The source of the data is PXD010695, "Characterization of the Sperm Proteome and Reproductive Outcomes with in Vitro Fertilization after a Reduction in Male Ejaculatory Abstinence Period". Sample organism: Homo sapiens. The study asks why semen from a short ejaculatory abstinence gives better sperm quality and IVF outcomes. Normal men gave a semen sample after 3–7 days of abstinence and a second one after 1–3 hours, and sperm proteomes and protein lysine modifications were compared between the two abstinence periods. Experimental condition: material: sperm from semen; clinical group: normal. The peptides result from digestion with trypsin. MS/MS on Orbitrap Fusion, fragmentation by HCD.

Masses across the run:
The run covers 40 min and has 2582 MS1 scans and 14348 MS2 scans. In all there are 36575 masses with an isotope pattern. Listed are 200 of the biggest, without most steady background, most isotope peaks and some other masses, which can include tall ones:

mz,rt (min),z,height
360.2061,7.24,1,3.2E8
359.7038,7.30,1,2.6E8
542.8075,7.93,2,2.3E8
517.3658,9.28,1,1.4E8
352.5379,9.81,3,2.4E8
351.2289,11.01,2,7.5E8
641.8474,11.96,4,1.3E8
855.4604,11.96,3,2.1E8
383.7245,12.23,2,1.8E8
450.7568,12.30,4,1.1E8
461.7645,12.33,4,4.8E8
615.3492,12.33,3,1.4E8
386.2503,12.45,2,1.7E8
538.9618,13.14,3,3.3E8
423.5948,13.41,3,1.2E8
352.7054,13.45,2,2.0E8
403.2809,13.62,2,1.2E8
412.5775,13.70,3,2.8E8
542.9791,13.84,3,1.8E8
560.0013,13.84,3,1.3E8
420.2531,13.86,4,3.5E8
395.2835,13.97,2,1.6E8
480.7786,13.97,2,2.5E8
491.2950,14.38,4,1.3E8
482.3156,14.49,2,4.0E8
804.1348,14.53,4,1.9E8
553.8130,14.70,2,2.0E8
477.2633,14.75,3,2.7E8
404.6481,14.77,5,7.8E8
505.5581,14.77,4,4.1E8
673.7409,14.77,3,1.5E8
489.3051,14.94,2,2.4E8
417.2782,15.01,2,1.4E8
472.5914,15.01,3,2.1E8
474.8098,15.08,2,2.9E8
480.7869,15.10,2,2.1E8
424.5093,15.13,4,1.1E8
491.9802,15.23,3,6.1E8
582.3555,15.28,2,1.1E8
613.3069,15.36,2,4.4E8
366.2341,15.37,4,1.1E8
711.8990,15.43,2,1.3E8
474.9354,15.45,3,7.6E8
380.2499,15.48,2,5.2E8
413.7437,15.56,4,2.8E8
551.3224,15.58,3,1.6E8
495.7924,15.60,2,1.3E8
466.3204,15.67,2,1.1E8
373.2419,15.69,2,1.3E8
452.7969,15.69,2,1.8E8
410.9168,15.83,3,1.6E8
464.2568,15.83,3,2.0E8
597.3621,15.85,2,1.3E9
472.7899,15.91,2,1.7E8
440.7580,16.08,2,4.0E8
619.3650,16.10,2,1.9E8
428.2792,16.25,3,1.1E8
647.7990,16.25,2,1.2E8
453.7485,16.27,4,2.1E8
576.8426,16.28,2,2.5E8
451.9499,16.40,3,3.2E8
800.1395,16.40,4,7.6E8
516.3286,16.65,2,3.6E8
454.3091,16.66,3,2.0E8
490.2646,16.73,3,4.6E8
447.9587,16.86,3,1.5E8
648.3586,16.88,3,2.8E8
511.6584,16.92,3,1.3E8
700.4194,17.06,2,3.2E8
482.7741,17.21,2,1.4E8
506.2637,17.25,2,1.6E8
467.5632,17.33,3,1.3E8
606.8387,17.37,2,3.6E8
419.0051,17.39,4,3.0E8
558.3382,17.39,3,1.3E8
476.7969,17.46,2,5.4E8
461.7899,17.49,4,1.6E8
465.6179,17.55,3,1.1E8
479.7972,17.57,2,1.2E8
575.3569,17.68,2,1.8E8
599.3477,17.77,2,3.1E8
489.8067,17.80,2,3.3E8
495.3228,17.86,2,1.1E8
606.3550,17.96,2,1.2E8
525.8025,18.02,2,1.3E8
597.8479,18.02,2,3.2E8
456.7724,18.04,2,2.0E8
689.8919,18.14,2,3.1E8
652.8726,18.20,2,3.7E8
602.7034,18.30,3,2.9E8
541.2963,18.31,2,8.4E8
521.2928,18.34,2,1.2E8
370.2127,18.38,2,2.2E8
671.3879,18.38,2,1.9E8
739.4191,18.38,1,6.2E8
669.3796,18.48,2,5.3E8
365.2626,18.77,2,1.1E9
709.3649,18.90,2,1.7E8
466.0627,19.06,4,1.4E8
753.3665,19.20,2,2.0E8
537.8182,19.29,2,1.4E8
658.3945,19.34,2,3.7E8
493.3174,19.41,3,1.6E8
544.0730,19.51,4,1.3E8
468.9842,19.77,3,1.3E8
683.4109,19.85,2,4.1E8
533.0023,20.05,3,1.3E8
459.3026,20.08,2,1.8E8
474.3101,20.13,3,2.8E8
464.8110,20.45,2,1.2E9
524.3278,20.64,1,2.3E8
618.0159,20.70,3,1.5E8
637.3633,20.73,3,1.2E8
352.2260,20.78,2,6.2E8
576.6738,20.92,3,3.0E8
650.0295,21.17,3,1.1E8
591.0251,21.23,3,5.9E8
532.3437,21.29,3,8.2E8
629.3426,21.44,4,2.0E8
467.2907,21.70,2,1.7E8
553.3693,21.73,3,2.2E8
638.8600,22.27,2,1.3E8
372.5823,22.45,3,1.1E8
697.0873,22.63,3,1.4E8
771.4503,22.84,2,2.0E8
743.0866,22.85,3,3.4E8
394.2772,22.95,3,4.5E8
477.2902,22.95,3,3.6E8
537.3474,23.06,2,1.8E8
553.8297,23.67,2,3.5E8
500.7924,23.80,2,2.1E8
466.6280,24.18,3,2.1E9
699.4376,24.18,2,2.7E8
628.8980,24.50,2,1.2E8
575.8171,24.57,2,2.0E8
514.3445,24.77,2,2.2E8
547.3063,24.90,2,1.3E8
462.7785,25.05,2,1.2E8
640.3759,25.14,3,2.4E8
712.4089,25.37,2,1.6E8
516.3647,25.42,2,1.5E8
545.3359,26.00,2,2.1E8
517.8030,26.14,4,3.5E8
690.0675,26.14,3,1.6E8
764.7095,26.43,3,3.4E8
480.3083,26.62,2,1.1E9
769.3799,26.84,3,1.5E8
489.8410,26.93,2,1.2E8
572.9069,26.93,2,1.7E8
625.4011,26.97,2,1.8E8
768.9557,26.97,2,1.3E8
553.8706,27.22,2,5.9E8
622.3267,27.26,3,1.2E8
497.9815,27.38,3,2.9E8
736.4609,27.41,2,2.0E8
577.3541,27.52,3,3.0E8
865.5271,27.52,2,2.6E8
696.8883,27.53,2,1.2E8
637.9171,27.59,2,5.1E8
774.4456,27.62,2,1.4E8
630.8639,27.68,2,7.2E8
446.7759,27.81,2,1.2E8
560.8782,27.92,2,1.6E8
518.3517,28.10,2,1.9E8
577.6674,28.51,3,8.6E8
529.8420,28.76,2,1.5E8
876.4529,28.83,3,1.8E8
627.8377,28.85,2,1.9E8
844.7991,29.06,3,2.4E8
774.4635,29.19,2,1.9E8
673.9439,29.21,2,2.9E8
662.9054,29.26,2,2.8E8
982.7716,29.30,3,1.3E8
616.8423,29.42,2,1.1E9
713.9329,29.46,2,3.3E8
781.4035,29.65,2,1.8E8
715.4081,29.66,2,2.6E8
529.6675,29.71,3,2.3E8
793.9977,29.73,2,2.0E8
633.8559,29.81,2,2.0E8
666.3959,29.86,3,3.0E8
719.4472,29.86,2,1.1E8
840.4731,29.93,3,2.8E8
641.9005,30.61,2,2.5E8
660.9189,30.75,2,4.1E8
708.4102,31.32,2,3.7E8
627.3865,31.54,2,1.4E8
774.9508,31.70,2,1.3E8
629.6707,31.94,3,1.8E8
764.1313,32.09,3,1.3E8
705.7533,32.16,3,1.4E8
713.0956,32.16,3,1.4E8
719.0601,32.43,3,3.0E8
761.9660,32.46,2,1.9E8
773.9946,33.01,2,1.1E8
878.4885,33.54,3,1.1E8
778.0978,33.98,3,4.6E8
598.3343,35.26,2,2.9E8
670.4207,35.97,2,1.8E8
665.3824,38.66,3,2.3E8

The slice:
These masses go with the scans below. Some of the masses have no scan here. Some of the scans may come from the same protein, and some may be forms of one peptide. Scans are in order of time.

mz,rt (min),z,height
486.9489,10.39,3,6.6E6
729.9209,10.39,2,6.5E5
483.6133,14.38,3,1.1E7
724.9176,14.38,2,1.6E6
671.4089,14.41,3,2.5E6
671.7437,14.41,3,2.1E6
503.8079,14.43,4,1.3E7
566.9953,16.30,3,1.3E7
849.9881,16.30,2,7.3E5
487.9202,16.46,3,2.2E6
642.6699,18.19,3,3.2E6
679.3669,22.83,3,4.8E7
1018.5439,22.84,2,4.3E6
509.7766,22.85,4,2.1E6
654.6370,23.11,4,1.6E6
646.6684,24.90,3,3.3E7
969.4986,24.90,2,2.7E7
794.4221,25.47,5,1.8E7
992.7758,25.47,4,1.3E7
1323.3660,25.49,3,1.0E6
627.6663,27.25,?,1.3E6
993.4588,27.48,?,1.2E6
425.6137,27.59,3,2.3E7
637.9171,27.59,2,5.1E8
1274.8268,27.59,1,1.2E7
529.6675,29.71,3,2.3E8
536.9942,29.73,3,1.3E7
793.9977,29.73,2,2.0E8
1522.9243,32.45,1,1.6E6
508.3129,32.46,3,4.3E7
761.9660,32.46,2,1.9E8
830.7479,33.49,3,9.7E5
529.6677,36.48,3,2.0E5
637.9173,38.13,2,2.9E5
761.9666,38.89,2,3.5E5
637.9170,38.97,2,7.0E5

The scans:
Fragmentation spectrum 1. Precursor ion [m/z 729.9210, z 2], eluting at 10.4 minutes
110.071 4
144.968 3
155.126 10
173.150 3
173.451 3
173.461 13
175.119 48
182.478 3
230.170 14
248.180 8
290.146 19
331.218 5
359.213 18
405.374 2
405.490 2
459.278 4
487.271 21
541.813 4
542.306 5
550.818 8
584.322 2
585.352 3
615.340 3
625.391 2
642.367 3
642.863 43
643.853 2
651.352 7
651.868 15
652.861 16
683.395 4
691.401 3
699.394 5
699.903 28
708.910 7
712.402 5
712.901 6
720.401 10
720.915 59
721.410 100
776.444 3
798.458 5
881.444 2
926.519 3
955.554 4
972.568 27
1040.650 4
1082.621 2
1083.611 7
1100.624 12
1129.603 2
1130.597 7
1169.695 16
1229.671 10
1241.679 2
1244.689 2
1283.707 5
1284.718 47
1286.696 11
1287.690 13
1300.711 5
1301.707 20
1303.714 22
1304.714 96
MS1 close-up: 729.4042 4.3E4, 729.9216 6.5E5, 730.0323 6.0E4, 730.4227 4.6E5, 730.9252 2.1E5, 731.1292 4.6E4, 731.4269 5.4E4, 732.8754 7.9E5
Best candidate: (+229.16)-EQPVK(+229.16)EDR
Confidence: almost certain, 99%
Protein: A-kinase anchor protein 3 (AKAP3, O75969)
Peak labels: 175.12 -> y1+, 230.17 -> tag ion, 290.15 -> y2+, 331.22 -> a1+, 359.21 -> b1+, 459.28 -> a2+, 487.27 -> b2+, 541.81 -> y7-H2O++, 542.31 -> y7-NH3++, 550.82 -> y7++, 584.32 -> b3+, 585.35 -> b6++, 642.86 -> b7++, 683.40 -> b4+, 720.92 -> parent-H2O++, 721.41 -> parent-NH3++, 776.44 -> y4+, 798.46 -> PVK(+229.16)ED internal, 972.57 -> y6+, 1040.65 -> b5+, 1082.62 -> y7-H2O+, 1100.62 -> y7+, 1169.70 -> b6+, 1284.72 -> b7+

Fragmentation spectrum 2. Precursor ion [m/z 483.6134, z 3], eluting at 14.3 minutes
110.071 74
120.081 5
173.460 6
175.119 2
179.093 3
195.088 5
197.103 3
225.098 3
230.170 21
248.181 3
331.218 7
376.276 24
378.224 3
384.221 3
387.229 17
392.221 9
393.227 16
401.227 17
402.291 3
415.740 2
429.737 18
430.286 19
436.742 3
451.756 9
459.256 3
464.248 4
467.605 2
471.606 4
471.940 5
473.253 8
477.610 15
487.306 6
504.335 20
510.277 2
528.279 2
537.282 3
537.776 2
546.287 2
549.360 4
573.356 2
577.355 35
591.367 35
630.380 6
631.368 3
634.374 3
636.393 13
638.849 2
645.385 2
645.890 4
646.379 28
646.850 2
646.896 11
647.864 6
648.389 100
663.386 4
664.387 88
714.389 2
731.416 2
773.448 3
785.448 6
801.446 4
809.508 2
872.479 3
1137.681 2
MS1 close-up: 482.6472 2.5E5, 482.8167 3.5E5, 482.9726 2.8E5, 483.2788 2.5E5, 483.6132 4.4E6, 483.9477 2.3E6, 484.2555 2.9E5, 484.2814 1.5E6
Best candidate: (+229.16)-TVFSHGSQK(+229.16)
Confidence: almost certain, 99%
Protein: A-kinase anchor protein 3 (AKAP3, O75969)
Peak labels: 110.07 -> imm H, 120.08 -> imm F, 195.09 -> HG internal, 197.10 -> SH-CO internal, 225.10 -> SH internal, 230.17 -> tag ion, 331.22 -> b1+, 376.28 -> y1+, 384.22 -> y5-H2O++, 392.22 -> b5-H2O++, 393.23 -> y5++, 401.23 -> b5++, 402.29 -> a2+, 429.74 -> b6++, 430.29 -> b2+, 436.74 -> y6++, 464.25 -> b7-H2O++, 473.25 -> b7++, 477.61 -> parent-H2O+++, 487.31 -> y2-NH3+, 504.34 -> y2+, 510.28 -> y7++, 528.28 -> b8-H2O++, 537.28 -> b8++, 549.36 -> a3+, 573.36 -> y3-H2O+, 577.36 -> b3+, 591.37 -> y3+, 630.38 -> y4-H2O+, 631.37 -> y4-NH3+, 636.39 -> a4+, 646.38 -> b4-H2O+, 648.39 -> y4+, 664.39 -> b4+, 773.45 -> a5+, 785.45 -> y5+, 801.45 -> b5+, 872.48 -> y6+

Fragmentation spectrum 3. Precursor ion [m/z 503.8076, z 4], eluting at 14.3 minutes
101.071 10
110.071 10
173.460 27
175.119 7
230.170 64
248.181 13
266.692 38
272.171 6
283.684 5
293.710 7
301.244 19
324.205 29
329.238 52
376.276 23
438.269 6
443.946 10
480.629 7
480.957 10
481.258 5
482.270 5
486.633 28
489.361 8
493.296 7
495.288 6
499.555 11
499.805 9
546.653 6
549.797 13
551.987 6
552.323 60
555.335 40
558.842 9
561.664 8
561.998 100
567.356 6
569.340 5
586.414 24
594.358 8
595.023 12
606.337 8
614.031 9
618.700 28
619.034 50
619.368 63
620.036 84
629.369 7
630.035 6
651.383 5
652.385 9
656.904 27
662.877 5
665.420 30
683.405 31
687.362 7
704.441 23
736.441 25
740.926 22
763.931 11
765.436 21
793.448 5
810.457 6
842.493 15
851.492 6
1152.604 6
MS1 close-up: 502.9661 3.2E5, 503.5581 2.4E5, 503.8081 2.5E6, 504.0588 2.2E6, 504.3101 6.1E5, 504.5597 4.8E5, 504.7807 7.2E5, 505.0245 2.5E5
Best candidate: (+229.16)-VPEQPVK(+229.16)EDRK(+229.16)
Confidence: almost certain, 99%
Protein: A-kinase anchor protein 3 (AKAP3, O75969)
Peak labels: 101.07 -> imm Q, 230.17 -> tag ion, 266.69 -> y2++, 301.24 -> a1+, 324.21 -> y3++, 329.24 -> b1+, 376.28 -> y1+, 443.95 -> y7+++, 486.63 -> y8+++, 499.56 -> parent-NH3++++, 499.81 -> parent-NH3++++ isotope, 555.34 -> b3+, 558.84 -> y5-NH3++, 562.00 -> y10+++, 567.36 -> y5++, 656.90 -> y7-NH3++, 665.42 -> y7++, 740.93 -> b9++, 810.46 -> b10-NH3++, 842.49 -> y10++

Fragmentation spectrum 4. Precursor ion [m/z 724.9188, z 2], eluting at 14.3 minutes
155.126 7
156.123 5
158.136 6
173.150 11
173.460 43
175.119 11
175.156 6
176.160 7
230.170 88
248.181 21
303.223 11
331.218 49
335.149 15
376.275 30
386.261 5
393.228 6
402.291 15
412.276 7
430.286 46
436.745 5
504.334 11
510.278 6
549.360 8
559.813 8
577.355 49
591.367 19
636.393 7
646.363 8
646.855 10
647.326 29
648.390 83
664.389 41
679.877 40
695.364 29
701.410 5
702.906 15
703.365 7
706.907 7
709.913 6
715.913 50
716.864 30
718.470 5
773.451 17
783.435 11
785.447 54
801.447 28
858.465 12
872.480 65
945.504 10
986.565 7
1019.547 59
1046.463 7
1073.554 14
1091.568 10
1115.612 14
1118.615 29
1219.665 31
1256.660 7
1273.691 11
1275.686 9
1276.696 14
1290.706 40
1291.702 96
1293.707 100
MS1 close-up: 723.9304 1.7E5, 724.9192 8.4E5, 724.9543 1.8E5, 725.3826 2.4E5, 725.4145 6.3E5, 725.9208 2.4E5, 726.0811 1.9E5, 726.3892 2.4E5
Same neutral mass as scan 2, in a different charge state and at about the same time. Recurring here: scan 2's y2+, y3+, y4+, y5+, y5++, y6+, y6++ and y7++.
Best candidate: (+229.16)-TVFSHGSQK(+229.16)
Confidence: almost certain, 99%
Protein: A-kinase anchor protein 3 (AKAP3, O75969)
Peak labels: 230.17 -> tag ion, 303.22 -> a1+, 331.22 -> b1+, 376.28 -> y1+, 393.23 -> y5++, 402.29 -> a2+, 412.28 -> b2-H2O+, 430.29 -> b2+, 436.75 -> y6++, 504.33 -> y2+, 510.28 -> y7++, 549.36 -> a3+, 559.81 -> y8++, 577.36 -> b3+, 591.37 -> y3+, 636.39 -> a4+, 648.39 -> y4+, 664.39 -> b4+, 715.91 -> parent-H2O++, 773.45 -> a5+, 783.44 -> b5-H2O+, 785.45 -> y5+, 801.45 -> b5+, 858.47 -> b6+, 872.48 -> y6+, 945.50 -> b7+, 1019.55 -> y7+, 1073.55 -> b8+, 1118.62 -> y8+

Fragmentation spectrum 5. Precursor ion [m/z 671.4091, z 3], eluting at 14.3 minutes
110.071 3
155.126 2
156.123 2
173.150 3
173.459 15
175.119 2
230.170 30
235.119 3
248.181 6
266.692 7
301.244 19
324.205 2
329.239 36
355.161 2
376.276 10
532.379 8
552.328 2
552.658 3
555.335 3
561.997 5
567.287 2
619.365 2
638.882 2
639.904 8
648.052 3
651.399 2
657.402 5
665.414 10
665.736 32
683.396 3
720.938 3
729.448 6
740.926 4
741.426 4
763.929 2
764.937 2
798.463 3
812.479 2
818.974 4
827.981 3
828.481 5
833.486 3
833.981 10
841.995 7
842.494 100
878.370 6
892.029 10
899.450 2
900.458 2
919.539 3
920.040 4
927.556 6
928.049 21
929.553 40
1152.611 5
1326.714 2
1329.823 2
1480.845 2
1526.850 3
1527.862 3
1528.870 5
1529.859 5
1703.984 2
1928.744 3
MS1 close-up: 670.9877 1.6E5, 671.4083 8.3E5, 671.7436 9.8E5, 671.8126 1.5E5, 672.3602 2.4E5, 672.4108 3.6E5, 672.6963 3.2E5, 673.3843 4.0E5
The same neutral mass as scan 3, in a different charge state and at about the same time. Shared peaks include scan 3's b3+, b9++, y1+, y2++, y3++, y7++, y10++ and y10+++.
Best candidate: (+229.16)-VPEQPVK(+229.16)EDRK(+229.16)
Confidence: almost certain, 99%
Protein: A-kinase anchor protein 3 (AKAP3, O75969)
Peak labels: 230.17 -> tag ion, 266.69 -> y2++, 301.24 -> a1+, 324.21 -> y3++, 329.24 -> b1+, 355.16 -> PEQ internal, 376.28 -> y1+, 532.38 -> y2+, 555.34 -> b3+, 562.00 -> y10+++, 665.41 -> y7++, 665.74 -> parent-NH3+++, 683.40 -> b4+, 720.94 -> y8-NH3++, 729.45 -> y8++, 740.93 -> b9++, 741.43 -> b9++ isotope, 818.97 -> b10++, 833.49 -> y10-H2O++, 833.98 -> y10-NH3++, 842.49 -> y10++, 1329.82 -> y7+, 1480.85 -> b9+

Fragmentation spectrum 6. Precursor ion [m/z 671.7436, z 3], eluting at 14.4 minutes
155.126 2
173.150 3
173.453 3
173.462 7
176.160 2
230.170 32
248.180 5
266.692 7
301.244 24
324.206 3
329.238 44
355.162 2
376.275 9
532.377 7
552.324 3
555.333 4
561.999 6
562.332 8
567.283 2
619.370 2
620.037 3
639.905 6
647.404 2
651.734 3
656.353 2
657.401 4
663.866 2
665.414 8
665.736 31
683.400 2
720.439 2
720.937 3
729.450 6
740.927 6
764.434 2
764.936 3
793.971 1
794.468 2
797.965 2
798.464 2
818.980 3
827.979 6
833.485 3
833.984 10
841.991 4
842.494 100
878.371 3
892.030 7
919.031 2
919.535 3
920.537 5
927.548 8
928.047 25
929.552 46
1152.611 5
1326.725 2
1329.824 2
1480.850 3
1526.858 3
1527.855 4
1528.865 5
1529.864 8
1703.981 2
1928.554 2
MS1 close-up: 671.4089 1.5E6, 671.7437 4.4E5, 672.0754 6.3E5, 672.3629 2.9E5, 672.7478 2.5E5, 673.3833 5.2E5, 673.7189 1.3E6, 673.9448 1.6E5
Best candidate: (+229.16)-VPEQPVK(+229.16)EDRK(+229.16) via the M+1 peak
Confidence: almost certain, 99%
Protein: A-kinase anchor protein 3 (AKAP3, O75969)
Peak labels: 230.17 -> tag ion, 266.69 -> y2++, 301.24 -> a1+, 324.21 -> y3++, 329.24 -> b1+, 355.16 -> PEQ internal, 376.28 -> y1+, 532.38 -> y2+, 555.33 -> b3+, 562.00 -> y10+++, 562.33 -> y10+++ isotope, 647.40 -> y3+, 665.41 -> y7++, 665.74 -> parent-NH3+++, 683.40 -> b4+, 720.44 -> y8-H2O++, 720.94 -> y8-NH3++, 729.45 -> y8++, 740.93 -> b9++, 793.97 -> y9++, 794.47 -> y9++ isotope, 818.98 -> b10++, 833.49 -> y10-H2O++, 833.98 -> y10-NH3++, 842.49 -> y10++, 1329.82 -> y7+, 1480.85 -> b9+

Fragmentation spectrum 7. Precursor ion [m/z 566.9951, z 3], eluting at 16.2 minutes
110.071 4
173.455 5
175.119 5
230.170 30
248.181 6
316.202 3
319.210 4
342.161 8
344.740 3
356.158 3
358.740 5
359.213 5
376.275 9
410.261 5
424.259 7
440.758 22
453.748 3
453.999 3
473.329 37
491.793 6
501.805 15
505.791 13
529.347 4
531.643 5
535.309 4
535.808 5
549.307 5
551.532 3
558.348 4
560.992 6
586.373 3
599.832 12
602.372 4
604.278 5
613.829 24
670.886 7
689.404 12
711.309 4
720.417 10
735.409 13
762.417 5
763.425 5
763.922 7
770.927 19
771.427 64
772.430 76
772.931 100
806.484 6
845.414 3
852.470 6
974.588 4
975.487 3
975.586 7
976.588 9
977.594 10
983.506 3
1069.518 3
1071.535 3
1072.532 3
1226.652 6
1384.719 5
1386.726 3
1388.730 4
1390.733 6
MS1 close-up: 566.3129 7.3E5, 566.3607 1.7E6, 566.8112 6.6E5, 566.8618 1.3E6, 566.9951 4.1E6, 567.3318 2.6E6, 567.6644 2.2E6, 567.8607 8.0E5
Best candidate: (+229.16)-EK(+229.16)MYSEPK(+229.16)
Confidence: almost certain, 99%
Protein: A-kinase anchor protein 3 (AKAP3, O75969)
Peak labels: 230.17 -> tag ion, 358.74 -> b2++, 359.21 -> b1+, 376.28 -> y1+, 424.26 -> b3++, 473.33 -> y2+, 505.79 -> b4++, 549.31 -> b5++, 560.99 -> parent-H2O+++, 602.37 -> y3+, 613.83 -> b6++, 670.89 -> y7++, 689.40 -> y4+, 852.47 -> y5+, 983.51 -> y6+, 1226.65 -> b6+

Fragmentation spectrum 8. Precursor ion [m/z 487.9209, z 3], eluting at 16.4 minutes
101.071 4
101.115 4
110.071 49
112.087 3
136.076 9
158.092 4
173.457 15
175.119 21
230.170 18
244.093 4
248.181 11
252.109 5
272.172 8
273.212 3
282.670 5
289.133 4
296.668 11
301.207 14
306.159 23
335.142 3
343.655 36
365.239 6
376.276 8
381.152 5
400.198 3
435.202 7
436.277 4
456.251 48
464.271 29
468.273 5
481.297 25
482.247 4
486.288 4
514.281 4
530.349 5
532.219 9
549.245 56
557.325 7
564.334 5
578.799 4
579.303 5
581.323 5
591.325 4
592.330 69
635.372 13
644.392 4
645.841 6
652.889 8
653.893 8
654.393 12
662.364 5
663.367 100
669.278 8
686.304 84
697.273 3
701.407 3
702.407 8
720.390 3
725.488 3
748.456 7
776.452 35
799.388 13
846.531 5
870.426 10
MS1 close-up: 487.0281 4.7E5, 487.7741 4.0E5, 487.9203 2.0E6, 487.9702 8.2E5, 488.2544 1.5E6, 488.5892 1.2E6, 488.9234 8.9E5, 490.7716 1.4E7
Best candidate: (+229.16)-AYQAIHNEMR
Confidence: almost certain, 99%
Protein: A-kinase anchor protein 3 (AKAP3, O75969)
Peak labels: 101.07 -> imm Q, 110.07 -> imm H, 112.09 -> imm R-NH3, 136.08 -> imm Y, 158.09 -> y1-NH3+, 175.12 -> y1+, 230.17 -> tag ion, 244.09 -> NE internal, 252.11 -> HN internal, 273.21 -> a1+, 289.13 -> y2-NH3+, 301.21 -> b1+, 306.16 -> y2+, 335.14 -> y5-NH3++, 343.66 -> y5++, 381.15 -> HNE internal, 400.20 -> y6++, 435.20 -> y3+, 436.28 -> a2+, 464.27 -> b2+, 482.25 -> parent-NH3+++, 514.28 -> b7++, 532.22 -> y4-NH3+, 549.25 -> y4+, 564.33 -> a3+, 578.80 -> b8++, 579.30 -> b8++ isotope, 592.33 -> b3+, 635.37 -> a4+, 663.37 -> b4+, 669.28 -> y5-NH3+, 686.30 -> y5+, 748.46 -> a5+, 776.45 -> b5+, 799.39 -> y6+, 870.43 -> y7+

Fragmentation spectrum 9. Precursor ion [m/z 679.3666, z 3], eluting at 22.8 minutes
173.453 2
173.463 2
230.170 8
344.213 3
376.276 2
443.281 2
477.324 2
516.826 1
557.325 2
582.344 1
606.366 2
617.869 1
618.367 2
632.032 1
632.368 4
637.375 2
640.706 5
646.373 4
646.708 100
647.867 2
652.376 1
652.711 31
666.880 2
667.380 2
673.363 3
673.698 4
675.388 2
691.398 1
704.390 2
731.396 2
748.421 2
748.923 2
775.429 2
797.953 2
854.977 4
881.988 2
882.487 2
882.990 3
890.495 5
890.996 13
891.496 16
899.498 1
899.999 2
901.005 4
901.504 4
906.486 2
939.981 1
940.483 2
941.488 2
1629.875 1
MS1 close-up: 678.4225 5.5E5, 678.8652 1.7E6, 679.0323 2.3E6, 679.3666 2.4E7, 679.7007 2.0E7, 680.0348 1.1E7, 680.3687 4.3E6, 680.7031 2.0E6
Best candidate: no peptide assigned

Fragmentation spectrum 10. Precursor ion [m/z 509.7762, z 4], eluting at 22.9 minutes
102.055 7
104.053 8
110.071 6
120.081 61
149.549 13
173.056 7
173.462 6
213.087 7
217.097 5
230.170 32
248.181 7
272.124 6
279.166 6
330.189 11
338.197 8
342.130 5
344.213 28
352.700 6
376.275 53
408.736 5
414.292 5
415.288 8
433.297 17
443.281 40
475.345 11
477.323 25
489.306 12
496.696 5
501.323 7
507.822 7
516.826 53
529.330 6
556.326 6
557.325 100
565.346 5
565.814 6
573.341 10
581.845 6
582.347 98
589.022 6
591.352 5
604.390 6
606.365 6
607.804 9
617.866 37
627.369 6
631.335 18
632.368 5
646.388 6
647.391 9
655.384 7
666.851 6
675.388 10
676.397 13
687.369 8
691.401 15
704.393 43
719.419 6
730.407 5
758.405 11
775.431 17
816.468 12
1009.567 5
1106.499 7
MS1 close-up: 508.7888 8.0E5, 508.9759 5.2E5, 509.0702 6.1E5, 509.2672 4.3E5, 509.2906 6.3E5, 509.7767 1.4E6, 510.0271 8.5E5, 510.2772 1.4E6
Best candidate: (+229.16)-NVNFAMK(+229.16)S(+79.97)ETK(+229.16)
Confidence: almost certain, 98%
Protein: A-kinase anchor protein 3 (AKAP3, O75969)
Peak labels: 102.06 -> imm E, 104.05 -> imm M, 120.08 -> imm F, 230.17 -> tag ion, 338.20 -> y4-H3PO4++, 344.21 -> b1+, 376.28 -> y1+, 415.29 -> a2+, 443.28 -> b2+, 477.32 -> y2+, 489.31 -> MK(+229.16) internal, 516.83 -> y5-H3PO4++, 529.33 -> a3+, 557.33 -> b3+, 565.81 -> y5++, 582.35 -> y6-H3PO4++, 606.37 -> y3+, 617.87 -> y7-H3PO4++, 631.34 -> y6++, 632.37 -> b7++, 666.85 -> y7++, 675.39 -> y4-H3PO4+, 676.40 -> a4+, 687.37 -> b4-NH3+, 691.40 -> y8-H3PO4++, 704.39 -> b4+, 758.41 -> b5-NH3+, 775.43 -> b5+

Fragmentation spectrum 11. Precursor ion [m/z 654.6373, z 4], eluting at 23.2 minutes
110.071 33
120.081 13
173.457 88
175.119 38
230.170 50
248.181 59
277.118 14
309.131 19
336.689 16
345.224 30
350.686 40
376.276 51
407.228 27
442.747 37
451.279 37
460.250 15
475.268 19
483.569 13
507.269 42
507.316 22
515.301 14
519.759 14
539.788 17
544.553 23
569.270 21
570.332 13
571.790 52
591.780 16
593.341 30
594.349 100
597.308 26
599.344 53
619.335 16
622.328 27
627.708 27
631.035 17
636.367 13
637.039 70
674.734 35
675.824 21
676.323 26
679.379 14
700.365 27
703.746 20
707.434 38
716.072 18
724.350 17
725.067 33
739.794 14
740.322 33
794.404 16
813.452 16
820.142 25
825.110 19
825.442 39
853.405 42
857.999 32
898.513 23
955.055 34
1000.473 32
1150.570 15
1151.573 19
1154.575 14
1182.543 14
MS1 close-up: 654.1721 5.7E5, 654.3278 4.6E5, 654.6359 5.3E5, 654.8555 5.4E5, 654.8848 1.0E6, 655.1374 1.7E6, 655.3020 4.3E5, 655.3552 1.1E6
Best candidate: (+229.16)-K(+229.16)AQDK(+229.16)AESYSLISMK(+229.16)
Confidence: almost certain, 99%
Protein: A-kinase anchor protein 3 (AKAP3, O75969)
Peak labels: 230.17 -> tag ion, 376.28 -> y1+, 451.28 -> b4++, 507.32 -> y2+, 570.33 -> b9+++, 594.35 -> y3+, 599.34 -> b10+++, 637.04 -> b11+++, 674.73 -> b12+++, 703.75 -> b13+++, 707.43 -> y4+, 858.00 -> y11++, 898.51 -> b10++, 955.06 -> b11++

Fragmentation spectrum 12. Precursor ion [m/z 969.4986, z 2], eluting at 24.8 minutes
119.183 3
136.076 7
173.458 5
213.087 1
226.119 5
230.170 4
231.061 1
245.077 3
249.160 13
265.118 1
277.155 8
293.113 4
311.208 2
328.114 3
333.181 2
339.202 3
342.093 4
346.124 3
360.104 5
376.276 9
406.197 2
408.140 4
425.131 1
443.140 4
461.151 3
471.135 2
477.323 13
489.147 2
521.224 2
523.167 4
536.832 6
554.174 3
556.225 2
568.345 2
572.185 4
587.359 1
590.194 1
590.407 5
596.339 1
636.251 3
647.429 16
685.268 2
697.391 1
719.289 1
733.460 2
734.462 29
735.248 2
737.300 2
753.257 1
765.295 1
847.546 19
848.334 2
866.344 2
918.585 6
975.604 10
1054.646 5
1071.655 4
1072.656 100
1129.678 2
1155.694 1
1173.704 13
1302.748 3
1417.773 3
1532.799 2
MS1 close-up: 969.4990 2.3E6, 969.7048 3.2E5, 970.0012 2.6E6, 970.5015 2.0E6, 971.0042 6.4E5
Best candidate: LYEDDETPGALSGLTK(+229.16)
Confidence: almost certain, 99%
Protein: A-kinase anchor protein 3 (AKAP3, O75969)
Peak labels: 136.08 -> imm Y, 226.12 -> PGA internal, 230.17 -> tag ion, 231.06 -> DD internal, 245.08 -> ED internal, 249.16 -> a2+, 265.12 -> YE-CO internal, 277.16 -> b2+, 293.11 -> YE internal, 328.11 -> DET-H2O internal, 339.20 -> PGAL internal, 342.09 -> EDD-H2O internal, 346.12 -> DET internal, 360.10 -> EDD internal, 376.28 -> y1+, 406.20 -> b3+, 408.14 -> YED internal, 461.15 -> DDET internal, 477.32 -> y2+, 489.15 -> EDDE internal, 521.22 -> b4+, 523.17 -> YEDD internal, 536.83 -> y9++, 587.36 -> y10++, 590.41 -> y3+, 636.25 -> b5+, 647.43 -> y4+, 734.46 -> y5+, 737.30 -> a6+, 765.30 -> b6+, 847.55 -> y6+, 848.33 -> b7-H2O+, 866.34 -> b7+, 918.59 -> y7+, 975.60 -> y8+, 1054.65 -> y9-H2O+, 1072.66 -> y9+, 1155.69 -> y10-H2O+, 1173.70 -> y10+, 1302.75 -> y11+, 1417.77 -> y12+, 1532.80 -> y13+

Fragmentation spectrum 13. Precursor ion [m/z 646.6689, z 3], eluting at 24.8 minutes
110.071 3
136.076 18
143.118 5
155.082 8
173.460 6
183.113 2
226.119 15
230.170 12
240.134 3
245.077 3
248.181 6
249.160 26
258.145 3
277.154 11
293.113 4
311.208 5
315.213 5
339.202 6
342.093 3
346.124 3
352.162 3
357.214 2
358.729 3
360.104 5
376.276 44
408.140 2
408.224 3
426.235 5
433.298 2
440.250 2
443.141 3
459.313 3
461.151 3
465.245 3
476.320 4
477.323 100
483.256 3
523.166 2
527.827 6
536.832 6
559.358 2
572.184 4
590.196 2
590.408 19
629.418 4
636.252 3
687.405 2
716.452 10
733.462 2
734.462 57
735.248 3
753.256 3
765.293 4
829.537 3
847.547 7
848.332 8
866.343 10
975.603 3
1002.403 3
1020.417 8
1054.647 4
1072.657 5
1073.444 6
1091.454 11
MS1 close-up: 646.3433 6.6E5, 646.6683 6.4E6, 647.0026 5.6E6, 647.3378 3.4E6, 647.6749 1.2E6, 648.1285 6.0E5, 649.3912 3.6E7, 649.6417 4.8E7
The same neutral mass as scan 12, at another charge and at about the same time. Recurring here: that scan's y1+, y2+, y3+, y5+, y6+, y8+, y9+ and y9++.
Best candidate: LYEDDETPGALSGLTK(+229.16)
Confidence: almost certain, 99%
Protein: A-kinase anchor protein 3 (AKAP3, O75969)
Peak labels: 136.08 -> imm Y, 155.08 -> PG internal, 226.12 -> PGA internal, 230.17 -> tag ion, 240.13 -> LSG-H2O internal, 245.08 -> ED internal, 249.16 -> a2+, 258.15 -> LSG internal, 277.15 -> b2+, 293.11 -> YE internal, 315.21 -> y4-H2O++, 339.20 -> PGAL internal, 342.09 -> EDD-H2O internal, 346.12 -> DET internal, 358.73 -> y5-H2O++, 360.10 -> EDD internal, 376.28 -> y1+, 408.14 -> YED internal, 426.24 -> PGALS internal, 459.31 -> y2-H2O+, 461.15 -> DDET internal, 477.32 -> y2+, 483.26 -> PGALSG internal, 523.17 -> YEDD internal, 527.83 -> y9-H2O++, 536.83 -> y9++, 590.41 -> y3+, 629.42 -> y4-H2O+, 636.25 -> b5+, 716.45 -> y5-H2O+, 734.46 -> y5+, 765.29 -> b6+, 829.54 -> y6-H2O+, 847.55 -> y6+, 848.33 -> b7-H2O+, 866.34 -> b7+, 975.60 -> y8+, 1002.40 -> b9-H2O+, 1020.42 -> b9+, 1054.65 -> y9-H2O+, 1072.66 -> y9+, 1073.44 -> b10-H2O+, 1091.45 -> b10+

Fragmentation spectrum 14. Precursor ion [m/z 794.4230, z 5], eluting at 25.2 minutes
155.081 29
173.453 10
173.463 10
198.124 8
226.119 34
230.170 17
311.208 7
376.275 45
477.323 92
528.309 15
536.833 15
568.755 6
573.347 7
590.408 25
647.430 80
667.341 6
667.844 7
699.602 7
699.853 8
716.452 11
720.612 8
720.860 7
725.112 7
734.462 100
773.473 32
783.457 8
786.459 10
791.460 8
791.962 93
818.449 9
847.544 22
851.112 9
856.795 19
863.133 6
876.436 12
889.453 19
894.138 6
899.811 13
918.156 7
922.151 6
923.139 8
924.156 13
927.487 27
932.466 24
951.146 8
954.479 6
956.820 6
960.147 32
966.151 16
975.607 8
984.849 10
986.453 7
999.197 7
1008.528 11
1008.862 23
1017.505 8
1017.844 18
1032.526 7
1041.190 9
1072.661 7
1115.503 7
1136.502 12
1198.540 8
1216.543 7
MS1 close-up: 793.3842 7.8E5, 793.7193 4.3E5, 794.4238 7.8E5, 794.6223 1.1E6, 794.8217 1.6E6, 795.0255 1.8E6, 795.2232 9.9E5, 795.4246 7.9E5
Compared with scan 13, this peptide measures about 2030.09 Da heavier. Shared peaks include that scan's y1+, y2+, y3+, y5+, y6+, y8+, y9+ and y9++.
Best candidate: (+229.16)-K(+229.16)LC(+57.02)ERPLASS(+79.97)PPRLYEDDETPGALSGLTK(+229.16)
Confidence: highly likely, 85%
Other possibilities: (+229.16)-K(+229.16)LC(+57.02)ERPLAS(+79.97)SPPRLYEDDETPGALSGLTK(+229.16) (less likely, 10%)
The peaks do not settle the modification site.
Protein: A-kinase anchor protein 3 (AKAP3, O75969)
Peak labels under the best match: 155.08 -> PG internal, 226.12 -> PGA internal, 230.17 -> tag ion, 376.28 -> y1+, 477.32 -> y2+, 536.83 -> y9++, 573.35 -> b5++, 590.41 -> y3+, 647.43 -> y4+, 716.45 -> y5-H2O+, 734.46 -> y5+, 791.96 -> b10-H3PO4++, 847.54 -> y6+, 851.11 -> b17+++, 889.45 -> b18+++, 932.47 -> b19+++, 966.15 -> b20+++, 975.61 -> y8+, 1017.51 -> b22+++, 1017.84 -> b22+++ isotope, 1041.19 -> b23+++, 1072.66 -> y9+

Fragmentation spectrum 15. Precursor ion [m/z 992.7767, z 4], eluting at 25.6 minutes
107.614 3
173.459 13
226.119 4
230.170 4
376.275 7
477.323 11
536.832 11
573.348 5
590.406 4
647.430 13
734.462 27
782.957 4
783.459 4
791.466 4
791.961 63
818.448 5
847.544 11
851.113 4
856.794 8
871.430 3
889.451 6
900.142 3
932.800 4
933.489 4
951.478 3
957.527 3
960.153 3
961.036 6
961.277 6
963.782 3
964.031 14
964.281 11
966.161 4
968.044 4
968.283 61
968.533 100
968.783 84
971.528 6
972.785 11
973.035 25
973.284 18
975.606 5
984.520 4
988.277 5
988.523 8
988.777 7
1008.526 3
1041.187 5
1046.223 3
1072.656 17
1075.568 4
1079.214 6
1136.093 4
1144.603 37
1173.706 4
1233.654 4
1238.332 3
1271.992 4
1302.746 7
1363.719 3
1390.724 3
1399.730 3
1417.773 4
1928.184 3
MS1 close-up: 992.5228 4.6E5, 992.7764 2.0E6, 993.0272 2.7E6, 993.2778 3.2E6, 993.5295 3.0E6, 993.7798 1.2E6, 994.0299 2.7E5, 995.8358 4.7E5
Same neutral mass as scan 14, in a different charge state and at about the same time. The peaks in common include that scan's y2+, y3+, y4+, y5+, y6+, y8+, y9+ and y9++.
Best candidate: (+229.16)-K(+229.16)LC(+57.02)ERPLASS(+79.97)PPRLYEDDETPGALSGLTK(+229.16)
Confidence: highly likely, 90%
Protein: A-kinase anchor protein 3 (AKAP3, O75969)
Peak labels: 226.12 -> PGA internal, 230.17 -> tag ion, 376.28 -> y1+, 477.32 -> y2+, 536.83 -> y9++, 573.35 -> b5++, 590.41 -> y3+, 647.43 -> y4+, 734.46 -> y5+, 791.96 -> b10-H3PO4++, 847.54 -> y6+, 851.11 -> b17+++, 889.45 -> b18+++, 968.28 -> parent-H3PO4++++, 968.53 -> parent-H3PO4++++ isotope, 968.78 -> parent-H3PO4++++ 2nd isotope, 975.61 -> y8+, 988.28 -> parent-H2O++++, 988.52 -> parent-NH3++++, 988.78 -> parent-NH3++++ isotope, 1041.19 -> b23+++, 1072.66 -> y9+, 1136.09 -> y19-NH3++, 1144.60 -> y19++, 1173.71 -> y10+, 1302.75 -> y11+, 1399.73 -> b20-H3PO4++, 1417.77 -> y12+

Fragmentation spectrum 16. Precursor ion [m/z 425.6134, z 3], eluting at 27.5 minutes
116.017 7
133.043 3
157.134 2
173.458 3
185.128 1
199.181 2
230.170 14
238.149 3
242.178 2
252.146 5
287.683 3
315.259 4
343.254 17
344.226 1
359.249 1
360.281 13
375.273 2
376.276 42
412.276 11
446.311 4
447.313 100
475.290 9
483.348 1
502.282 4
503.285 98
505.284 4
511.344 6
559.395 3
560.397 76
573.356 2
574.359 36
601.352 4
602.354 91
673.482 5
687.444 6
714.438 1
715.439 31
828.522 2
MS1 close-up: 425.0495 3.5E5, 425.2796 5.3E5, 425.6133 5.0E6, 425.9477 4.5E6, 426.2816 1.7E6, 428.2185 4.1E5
Best candidate: (+229.16)-LC(+57.02)VIIAK(+229.16)
Confidence: almost certain, 99%
Protein: A-kinase anchor protein 3 (AKAP3, O75969)
Peak labels: 133.04 -> imm C(cam), 157.13 -> IA-CO internal, 185.13 -> IA internal, 230.17 -> tag ion, 315.26 -> a1+, 343.25 -> b1+, 359.25 -> y1-NH3+, 376.28 -> y1+, 447.31 -> y2+, 475.29 -> a2+, 503.29 -> b2+, 560.40 -> y3+, 574.36 -> a3+, 602.35 -> b3+, 673.48 -> y4+, 687.44 -> a4+, 715.44 -> b4+, 828.52 -> b5+

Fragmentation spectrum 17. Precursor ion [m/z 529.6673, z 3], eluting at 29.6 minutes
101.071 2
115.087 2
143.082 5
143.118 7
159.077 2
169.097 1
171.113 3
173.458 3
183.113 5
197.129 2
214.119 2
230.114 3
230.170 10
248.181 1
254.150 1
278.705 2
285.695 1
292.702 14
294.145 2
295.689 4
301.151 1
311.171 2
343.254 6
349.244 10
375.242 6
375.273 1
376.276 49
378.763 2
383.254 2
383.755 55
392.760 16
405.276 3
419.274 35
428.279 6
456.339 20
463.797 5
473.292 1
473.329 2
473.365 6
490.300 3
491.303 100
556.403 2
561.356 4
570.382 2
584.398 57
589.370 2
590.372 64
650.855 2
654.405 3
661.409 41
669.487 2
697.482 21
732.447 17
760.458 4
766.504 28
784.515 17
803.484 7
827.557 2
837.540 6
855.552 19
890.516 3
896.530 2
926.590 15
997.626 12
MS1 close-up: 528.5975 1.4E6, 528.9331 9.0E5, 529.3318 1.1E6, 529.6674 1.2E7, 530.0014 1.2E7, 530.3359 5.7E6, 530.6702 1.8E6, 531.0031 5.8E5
Best candidate: (+229.16)-LLQLSAAAVDK(+229.16)
Confidence: almost certain, 99%
Protein: A-kinase anchor protein 3 (AKAP3, O75969)
Peak labels: 101.07 -> imm Q, 115.09 -> AA-CO internal, 143.08 -> AA internal, 143.12 -> AV-CO internal, 159.08 -> SA internal, 171.11 -> AV internal, 214.12 -> AAA internal, 230.11 -> SAA internal, 230.17 -> tag ion, 295.69 -> y3++, 301.15 -> SAAA internal, 343.25 -> b1+, 376.28 -> y1+, 456.34 -> b2+, 473.29 -> y2-H2O+, 491.30 -> y2+, 556.40 -> a3+, 584.40 -> b3+, 590.37 -> y3+, 661.41 -> y4+, 669.49 -> a4+, 697.48 -> b4+, 732.45 -> y5+, 766.50 -> b5-H2O+, 784.52 -> b5+, 803.48 -> y6+, 827.56 -> a6+, 837.54 -> b6-H2O+, 855.55 -> b6+, 890.52 -> y7+, 926.59 -> b7+, 997.63 -> b8+

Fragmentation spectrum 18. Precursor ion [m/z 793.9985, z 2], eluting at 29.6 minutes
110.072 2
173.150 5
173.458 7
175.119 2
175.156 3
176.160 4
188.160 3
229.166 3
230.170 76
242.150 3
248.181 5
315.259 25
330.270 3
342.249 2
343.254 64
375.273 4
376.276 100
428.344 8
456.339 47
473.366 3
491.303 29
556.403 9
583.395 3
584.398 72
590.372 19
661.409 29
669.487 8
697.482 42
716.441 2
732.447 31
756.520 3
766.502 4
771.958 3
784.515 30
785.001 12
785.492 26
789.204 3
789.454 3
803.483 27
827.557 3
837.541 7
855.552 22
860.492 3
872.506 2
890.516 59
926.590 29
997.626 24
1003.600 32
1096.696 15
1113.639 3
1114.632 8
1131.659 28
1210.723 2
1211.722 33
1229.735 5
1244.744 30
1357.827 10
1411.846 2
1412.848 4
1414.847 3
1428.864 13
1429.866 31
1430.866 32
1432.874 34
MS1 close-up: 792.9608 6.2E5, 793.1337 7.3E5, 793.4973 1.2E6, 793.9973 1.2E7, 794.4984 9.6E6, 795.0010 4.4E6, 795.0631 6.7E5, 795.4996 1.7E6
Same neutral mass as scan 17, at another charge and at about the same time. Recurring here: that scan's b8+, y1+, y2+, y3+, y4+, y5+, y6+ and y7+.
Best candidate: (+229.16)-LLQLSAAAVDK(+229.16)
Confidence: almost certain, 99%
Protein: A-kinase anchor protein 3 (AKAP3, O75969)
Peak labels: 230.17 -> tag ion, 242.15 -> LQ internal, 315.26 -> a1+, 343.25 -> b1+, 376.28 -> y1+, 428.34 -> a2+, 456.34 -> b2+, 491.30 -> y2+, 556.40 -> a3+, 584.40 -> b3+, 590.37 -> y3+, 661.41 -> y4+, 669.49 -> a4+, 697.48 -> b4+, 732.45 -> y5+, 756.52 -> a5+, 766.50 -> b5-H2O+, 784.52 -> b5+, 785.00 -> parent-H2O++, 785.49 -> parent-NH3++, 803.48 -> y6+, 827.56 -> a6+, 837.54 -> b6-H2O+, 855.55 -> b6+, 872.51 -> y7-H2O+, 890.52 -> y7+, 926.59 -> b7+, 997.63 -> b8+, 1003.60 -> y8+, 1096.70 -> b9+, 1113.64 -> y9-H2O+, 1114.63 -> y9-NH3+, 1131.66 -> y9+, 1211.72 -> b10+, 1244.74 -> y10+

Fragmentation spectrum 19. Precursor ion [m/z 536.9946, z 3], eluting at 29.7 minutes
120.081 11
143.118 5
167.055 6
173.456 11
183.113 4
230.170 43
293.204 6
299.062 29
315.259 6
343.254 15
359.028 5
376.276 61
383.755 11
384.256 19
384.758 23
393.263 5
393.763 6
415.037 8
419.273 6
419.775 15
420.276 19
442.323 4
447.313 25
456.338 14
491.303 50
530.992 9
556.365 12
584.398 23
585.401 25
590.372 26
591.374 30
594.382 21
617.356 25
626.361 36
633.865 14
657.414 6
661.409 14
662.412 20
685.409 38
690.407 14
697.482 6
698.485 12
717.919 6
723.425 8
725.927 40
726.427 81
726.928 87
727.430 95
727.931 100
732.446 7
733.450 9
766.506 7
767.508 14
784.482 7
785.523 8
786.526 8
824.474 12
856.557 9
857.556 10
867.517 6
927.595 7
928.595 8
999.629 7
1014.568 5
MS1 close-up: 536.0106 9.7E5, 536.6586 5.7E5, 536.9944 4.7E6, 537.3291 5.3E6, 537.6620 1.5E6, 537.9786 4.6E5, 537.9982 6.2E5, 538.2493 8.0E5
Best candidate: no reliable match

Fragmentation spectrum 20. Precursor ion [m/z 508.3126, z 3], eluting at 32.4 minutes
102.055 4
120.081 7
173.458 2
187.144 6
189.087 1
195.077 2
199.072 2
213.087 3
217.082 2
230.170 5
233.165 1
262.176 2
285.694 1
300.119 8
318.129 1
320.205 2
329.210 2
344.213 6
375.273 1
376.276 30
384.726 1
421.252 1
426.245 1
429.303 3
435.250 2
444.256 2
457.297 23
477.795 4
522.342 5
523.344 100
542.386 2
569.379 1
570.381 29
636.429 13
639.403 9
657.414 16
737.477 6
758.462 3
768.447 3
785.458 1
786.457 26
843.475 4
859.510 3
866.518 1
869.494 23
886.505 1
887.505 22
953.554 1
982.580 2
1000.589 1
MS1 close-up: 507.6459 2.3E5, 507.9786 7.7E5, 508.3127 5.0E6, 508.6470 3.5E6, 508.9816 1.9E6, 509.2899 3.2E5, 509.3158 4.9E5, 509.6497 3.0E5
Best candidate: (+229.16)-NLLSETIFK(+229.16)
Confidence: almost certain, 99%
Protein: A-kinase anchor protein 3 (AKAP3, O75969)
Peak labels: 102.06 -> imm E, 120.08 -> imm F, 189.09 -> SE-CO internal, 199.07 -> SE-H2O internal, 217.08 -> SE internal, 230.17 -> tag ion, 262.18 -> y2++, 300.12 -> SET-H2O internal, 318.13 -> SET internal, 344.21 -> b1+, 376.28 -> y1+, 429.30 -> a2+, 457.30 -> b2+, 523.34 -> y2+, 542.39 -> a3+, 570.38 -> b3+, 636.43 -> y3+, 639.40 -> b4-H2O+, 657.41 -> b4+, 737.48 -> y4+, 758.46 -> a5+, 768.45 -> b5-H2O+, 786.46 -> b5+, 859.51 -> a6+, 866.52 -> y5+, 869.49 -> b6-H2O+, 887.51 -> b6+, 953.55 -> y6+, 982.58 -> b7-H2O+, 1000.59 -> b7+

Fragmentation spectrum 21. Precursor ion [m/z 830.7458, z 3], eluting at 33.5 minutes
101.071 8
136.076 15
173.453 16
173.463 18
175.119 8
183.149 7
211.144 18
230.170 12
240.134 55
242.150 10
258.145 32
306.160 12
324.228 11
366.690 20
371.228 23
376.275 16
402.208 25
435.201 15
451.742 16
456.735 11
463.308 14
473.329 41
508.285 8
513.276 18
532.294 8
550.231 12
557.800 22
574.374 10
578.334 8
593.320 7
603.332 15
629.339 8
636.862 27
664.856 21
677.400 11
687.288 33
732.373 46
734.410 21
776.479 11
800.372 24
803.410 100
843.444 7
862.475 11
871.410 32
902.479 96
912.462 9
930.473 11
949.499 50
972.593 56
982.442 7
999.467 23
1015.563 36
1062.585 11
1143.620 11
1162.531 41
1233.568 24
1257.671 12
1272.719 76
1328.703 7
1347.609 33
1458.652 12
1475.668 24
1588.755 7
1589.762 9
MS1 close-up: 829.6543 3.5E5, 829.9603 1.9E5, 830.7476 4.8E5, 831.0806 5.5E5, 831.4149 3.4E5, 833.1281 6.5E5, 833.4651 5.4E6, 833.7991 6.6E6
Relative to scan 8, this peptide measures about 1028.47 Da heavier. The peaks in common include scan 8's y1+, y2+ and y3+.
Best candidate: (+229.16)-GTGSAEAVLQNAYQAIHN(+0.98)EMR
Confidence: almost certain, 99%
Protein: A-kinase anchor protein 3 (AKAP3, O75969)
Peak labels: 101.07 -> imm Q, 136.08 -> imm Y, 175.12 -> y1+, 230.17 -> tag ion, 242.15 -> LQ internal, 306.16 -> y2+, 435.20 -> y3+, 532.29 -> b4+, 550.23 -> y4+, 603.33 -> b5+, 687.29 -> y5+, 732.37 -> b6+, 800.37 -> y6+, 803.41 -> b7+, 871.41 -> y7+, 902.48 -> b8+, 982.44 -> y8-NH3+, 999.47 -> y8+, 1015.56 -> b9+, 1143.62 -> b10+, 1162.53 -> y9+, 1233.57 -> y10+, 1257.67 -> b11+, 1328.70 -> b12+, 1347.61 -> y11+, 1458.65 -> y12-NH3+, 1475.67 -> y12+, 1588.76 -> y13+, 1589.76 -> y13+ isotope

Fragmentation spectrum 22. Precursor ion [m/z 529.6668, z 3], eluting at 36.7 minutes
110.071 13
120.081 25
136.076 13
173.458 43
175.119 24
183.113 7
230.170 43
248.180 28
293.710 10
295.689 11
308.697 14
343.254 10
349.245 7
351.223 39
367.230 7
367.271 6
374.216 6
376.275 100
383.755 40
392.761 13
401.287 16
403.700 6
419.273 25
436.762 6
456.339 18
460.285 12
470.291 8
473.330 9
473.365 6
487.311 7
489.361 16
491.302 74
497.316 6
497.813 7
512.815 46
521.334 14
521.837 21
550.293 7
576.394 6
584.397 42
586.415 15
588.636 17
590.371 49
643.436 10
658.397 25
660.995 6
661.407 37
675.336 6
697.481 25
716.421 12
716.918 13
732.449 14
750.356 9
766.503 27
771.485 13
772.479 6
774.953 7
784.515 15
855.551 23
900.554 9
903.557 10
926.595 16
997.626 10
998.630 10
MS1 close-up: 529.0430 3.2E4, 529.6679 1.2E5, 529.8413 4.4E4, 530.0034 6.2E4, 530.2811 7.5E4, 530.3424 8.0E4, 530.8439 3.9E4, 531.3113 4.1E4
Same precursor as scan 17, but 7 min later. The peaks in common include scan 17's b7+, b8+, y1+, y2+, y3+, y3++, y4+ and y5+.
Best candidate: (+229.16)-LLQLSAAAVDK(+229.16)
Confidence: almost certain, 99%
Protein: A-kinase anchor protein 3 (AKAP3, O75969)
Peak labels: 230.17 -> tag ion, 295.69 -> y3++, 343.25 -> b1+, 376.28 -> y1+, 456.34 -> b2+, 491.30 -> y2+, 584.40 -> b3+, 590.37 -> y3+, 661.41 -> y4+, 697.48 -> b4+, 732.45 -> y5+, 766.50 -> b5-H2O+, 784.52 -> b5+, 855.55 -> b6+, 926.60 -> b7+, 997.63 -> b8+, 998.63 -> b8+ isotope

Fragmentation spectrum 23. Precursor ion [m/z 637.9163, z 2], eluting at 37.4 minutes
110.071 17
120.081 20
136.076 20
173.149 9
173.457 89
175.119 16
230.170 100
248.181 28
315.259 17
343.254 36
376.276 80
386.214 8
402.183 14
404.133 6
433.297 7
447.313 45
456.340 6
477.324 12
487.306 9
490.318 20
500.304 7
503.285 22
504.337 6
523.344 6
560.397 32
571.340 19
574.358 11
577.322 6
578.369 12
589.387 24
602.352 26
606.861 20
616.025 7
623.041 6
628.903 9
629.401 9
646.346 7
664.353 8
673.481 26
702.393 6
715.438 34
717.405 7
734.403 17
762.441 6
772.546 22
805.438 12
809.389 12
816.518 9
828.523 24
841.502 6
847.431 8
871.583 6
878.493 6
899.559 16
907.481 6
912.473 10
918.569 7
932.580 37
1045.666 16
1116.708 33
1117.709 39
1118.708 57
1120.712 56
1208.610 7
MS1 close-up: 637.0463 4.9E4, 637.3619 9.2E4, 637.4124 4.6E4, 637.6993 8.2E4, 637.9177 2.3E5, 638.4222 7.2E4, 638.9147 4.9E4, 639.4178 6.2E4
The same neutral mass as scan 16, at another charge, but 10 min later. Shared peaks include scan 16's b2+, b3+, b4+, b5+, y1+, y2+, y3+ and y4+.
Best candidate: (+229.16)-LC(+57.02)VIIAK(+229.16)
Confidence: almost certain, 99%
Protein: A-kinase anchor protein 3 (AKAP3, O75969)
Peak labels: 230.17 -> tag ion, 315.26 -> a1+, 343.25 -> b1+, 376.28 -> y1+, 447.31 -> y2+, 503.29 -> b2+, 560.40 -> y3+, 574.36 -> a3+, 602.35 -> b3+, 629.40 -> parent-NH3++, 673.48 -> y4+, 715.44 -> b4+, 772.55 -> y5+, 828.52 -> b5+, 899.56 -> b6+, 932.58 -> y6+

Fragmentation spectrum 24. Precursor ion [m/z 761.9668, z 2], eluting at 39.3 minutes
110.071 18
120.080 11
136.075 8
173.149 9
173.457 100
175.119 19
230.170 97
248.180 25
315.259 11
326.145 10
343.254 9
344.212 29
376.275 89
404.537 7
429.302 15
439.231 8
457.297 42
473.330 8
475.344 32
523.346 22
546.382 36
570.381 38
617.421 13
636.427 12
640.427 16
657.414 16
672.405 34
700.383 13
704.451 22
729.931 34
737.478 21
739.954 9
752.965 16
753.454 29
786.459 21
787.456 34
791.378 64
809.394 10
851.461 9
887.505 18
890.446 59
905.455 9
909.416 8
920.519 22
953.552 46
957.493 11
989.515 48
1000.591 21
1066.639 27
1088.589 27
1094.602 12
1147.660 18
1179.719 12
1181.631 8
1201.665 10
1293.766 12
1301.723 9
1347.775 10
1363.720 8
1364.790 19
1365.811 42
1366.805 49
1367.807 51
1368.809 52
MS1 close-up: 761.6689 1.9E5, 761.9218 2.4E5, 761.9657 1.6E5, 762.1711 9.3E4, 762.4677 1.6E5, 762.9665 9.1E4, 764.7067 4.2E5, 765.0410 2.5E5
The same neutral mass as scan 20, at another charge, but 7 min later. The peaks in common include that scan's b5+, b6+, b7+, y1+, y2+, y3+, y4+ and y6+.
Best candidate: (+229.16)-NLLSETIFK(+229.16)
Confidence: almost certain, 99%
Protein: A-kinase anchor protein 3 (AKAP3, O75969)
Peak labels: 120.08 -> imm F, 230.17 -> tag ion, 344.21 -> b1+, 376.28 -> y1+, 429.30 -> a2+, 457.30 -> b2+, 523.35 -> y2+, 570.38 -> b3+, 636.43 -> y3+, 657.41 -> b4+, 737.48 -> y4+, 752.97 -> parent-H2O++, 753.45 -> parent-NH3++, 786.46 -> b5+, 887.51 -> b6+, 953.55 -> y6+, 1000.59 -> b7+, 1066.64 -> y7+, 1147.66 -> b8+, 1179.72 -> y8+

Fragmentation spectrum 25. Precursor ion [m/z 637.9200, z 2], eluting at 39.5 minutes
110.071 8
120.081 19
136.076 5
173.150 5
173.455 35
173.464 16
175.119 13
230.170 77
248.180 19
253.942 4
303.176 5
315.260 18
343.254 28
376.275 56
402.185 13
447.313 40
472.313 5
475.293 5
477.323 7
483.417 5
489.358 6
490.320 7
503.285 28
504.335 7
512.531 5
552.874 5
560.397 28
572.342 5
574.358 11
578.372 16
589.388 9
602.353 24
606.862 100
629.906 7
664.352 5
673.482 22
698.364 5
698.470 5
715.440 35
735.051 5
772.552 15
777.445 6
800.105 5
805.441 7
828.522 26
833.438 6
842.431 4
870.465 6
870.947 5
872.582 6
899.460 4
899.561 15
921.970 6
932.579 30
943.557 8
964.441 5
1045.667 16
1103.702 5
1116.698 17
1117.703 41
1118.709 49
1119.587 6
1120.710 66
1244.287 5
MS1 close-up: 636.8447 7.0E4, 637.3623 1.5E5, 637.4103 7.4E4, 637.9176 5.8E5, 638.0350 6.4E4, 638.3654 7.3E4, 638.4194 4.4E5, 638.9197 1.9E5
Same neutral mass as scan 16, in a different charge state, but 12 min later. The peaks in common include scan 16's b2+, b3+, b4+, b5+, y1+, y2+, y3+ and y4+.
Best candidate: (+229.16)-LC(+57.02)VIIAK(+229.16)
Confidence: almost certain, 99%
Protein: A-kinase anchor protein 3 (AKAP3, O75969)
Peak labels: 230.17 -> tag ion, 315.26 -> a1+, 343.25 -> b1+, 376.28 -> y1+, 447.31 -> y2+, 475.29 -> a2+, 503.29 -> b2+, 560.40 -> y3+, 574.36 -> a3+, 602.35 -> b3+, 673.48 -> y4+, 715.44 -> b4+, 772.55 -> y5+, 828.52 -> b5+, 899.56 -> b6+, 932.58 -> y6+

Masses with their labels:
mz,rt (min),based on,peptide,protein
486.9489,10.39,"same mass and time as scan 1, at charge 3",(+229.16)-EQPVK(+229.16)EDR,AKAP3
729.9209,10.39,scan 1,(+229.16)-EQPVK(+229.16)EDR,AKAP3
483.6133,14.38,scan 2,(+229.16)-TVFSHGSQK(+229.16),AKAP3
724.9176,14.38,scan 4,(+229.16)-TVFSHGSQK(+229.16),AKAP3
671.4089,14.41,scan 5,(+229.16)-VPEQPVK(+229.16)EDRK(+229.16),AKAP3
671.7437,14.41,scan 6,(+229.16)-VPEQPVK(+229.16)EDRK(+229.16) via the M+1 peak,AKAP3
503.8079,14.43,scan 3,(+229.16)-VPEQPVK(+229.16)EDRK(+229.16),AKAP3
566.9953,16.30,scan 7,(+229.16)-EK(+229.16)MYSEPK(+229.16),AKAP3
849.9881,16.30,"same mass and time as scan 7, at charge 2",(+229.16)-EK(+229.16)MYSEPK(+229.16),AKAP3
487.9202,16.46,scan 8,(+229.16)-AYQAIHNEMR,AKAP3
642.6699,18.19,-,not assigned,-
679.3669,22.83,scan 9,not assigned,-
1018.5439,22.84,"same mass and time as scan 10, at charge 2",(+229.16)-NVNFAMK(+229.16)S(+79.97)ETK(+229.16),AKAP3
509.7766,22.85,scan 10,(+229.16)-NVNFAMK(+229.16)S(+79.97)ETK(+229.16),AKAP3
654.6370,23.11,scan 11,(+229.16)-K(+229.16)AQDK(+229.16)AESYSLISMK(+229.16),AKAP3
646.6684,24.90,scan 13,LYEDDETPGALSGLTK(+229.16),AKAP3
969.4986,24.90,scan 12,LYEDDETPGALSGLTK(+229.16),AKAP3
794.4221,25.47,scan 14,(+229.16)-K(+229.16)LC(+57.02)ERPLASS(+79.97)PPRLYEDDETPGALSGLTK(+229.16) (site uncertain),AKAP3
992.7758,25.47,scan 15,(+229.16)-K(+229.16)LC(+57.02)ERPLASS(+79.97)PPRLYEDDETPGALSGLTK(+229.16),AKAP3
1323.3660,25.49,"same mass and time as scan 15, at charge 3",(+229.16)-K(+229.16)LC(+57.02)ERPLASS(+79.97)PPRLYEDDETPGALSGLTK(+229.16),AKAP3
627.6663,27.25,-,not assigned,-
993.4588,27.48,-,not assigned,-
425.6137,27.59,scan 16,(+229.16)-LC(+57.02)VIIAK(+229.16),AKAP3
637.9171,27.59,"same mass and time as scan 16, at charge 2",(+229.16)-LC(+57.02)VIIAK(+229.16),AKAP3
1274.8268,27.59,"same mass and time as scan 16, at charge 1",(+229.16)-LC(+57.02)VIIAK(+229.16),AKAP3
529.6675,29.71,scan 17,(+229.16)-LLQLSAAAVDK(+229.16),AKAP3
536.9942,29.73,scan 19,not assigned,-
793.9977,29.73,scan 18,(+229.16)-LLQLSAAAVDK(+229.16),AKAP3
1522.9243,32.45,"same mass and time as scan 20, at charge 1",(+229.16)-NLLSETIFK(+229.16),AKAP3
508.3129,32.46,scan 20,(+229.16)-NLLSETIFK(+229.16),AKAP3
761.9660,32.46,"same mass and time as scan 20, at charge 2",(+229.16)-NLLSETIFK(+229.16),AKAP3
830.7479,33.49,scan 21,(+229.16)-GTGSAEAVLQNAYQAIHN(+0.98)EMR,AKAP3
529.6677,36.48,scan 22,(+229.16)-LLQLSAAAVDK(+229.16),AKAP3
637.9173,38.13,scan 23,(+229.16)-LC(+57.02)VIIAK(+229.16),AKAP3
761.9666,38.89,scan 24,(+229.16)-NLLSETIFK(+229.16),AKAP3
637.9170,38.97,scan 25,(+229.16)-LC(+57.02)VIIAK(+229.16),AKAP3

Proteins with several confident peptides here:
- Scans 1, 2, 3, 4, 5, 6, 7, 8, 10, 11, 12, 13, 14, 15, 16, 17, 18, 20, 21, 22, 23, 24 and 25: 13 peptides of A-kinase anchor protein 3 (AKAP3, O75969). These scans cover residues 361-369, 396-410, 419-429, 432-439, 600-608, 617-655, 680-686, 722-742 and 803-813 of its 853 residues.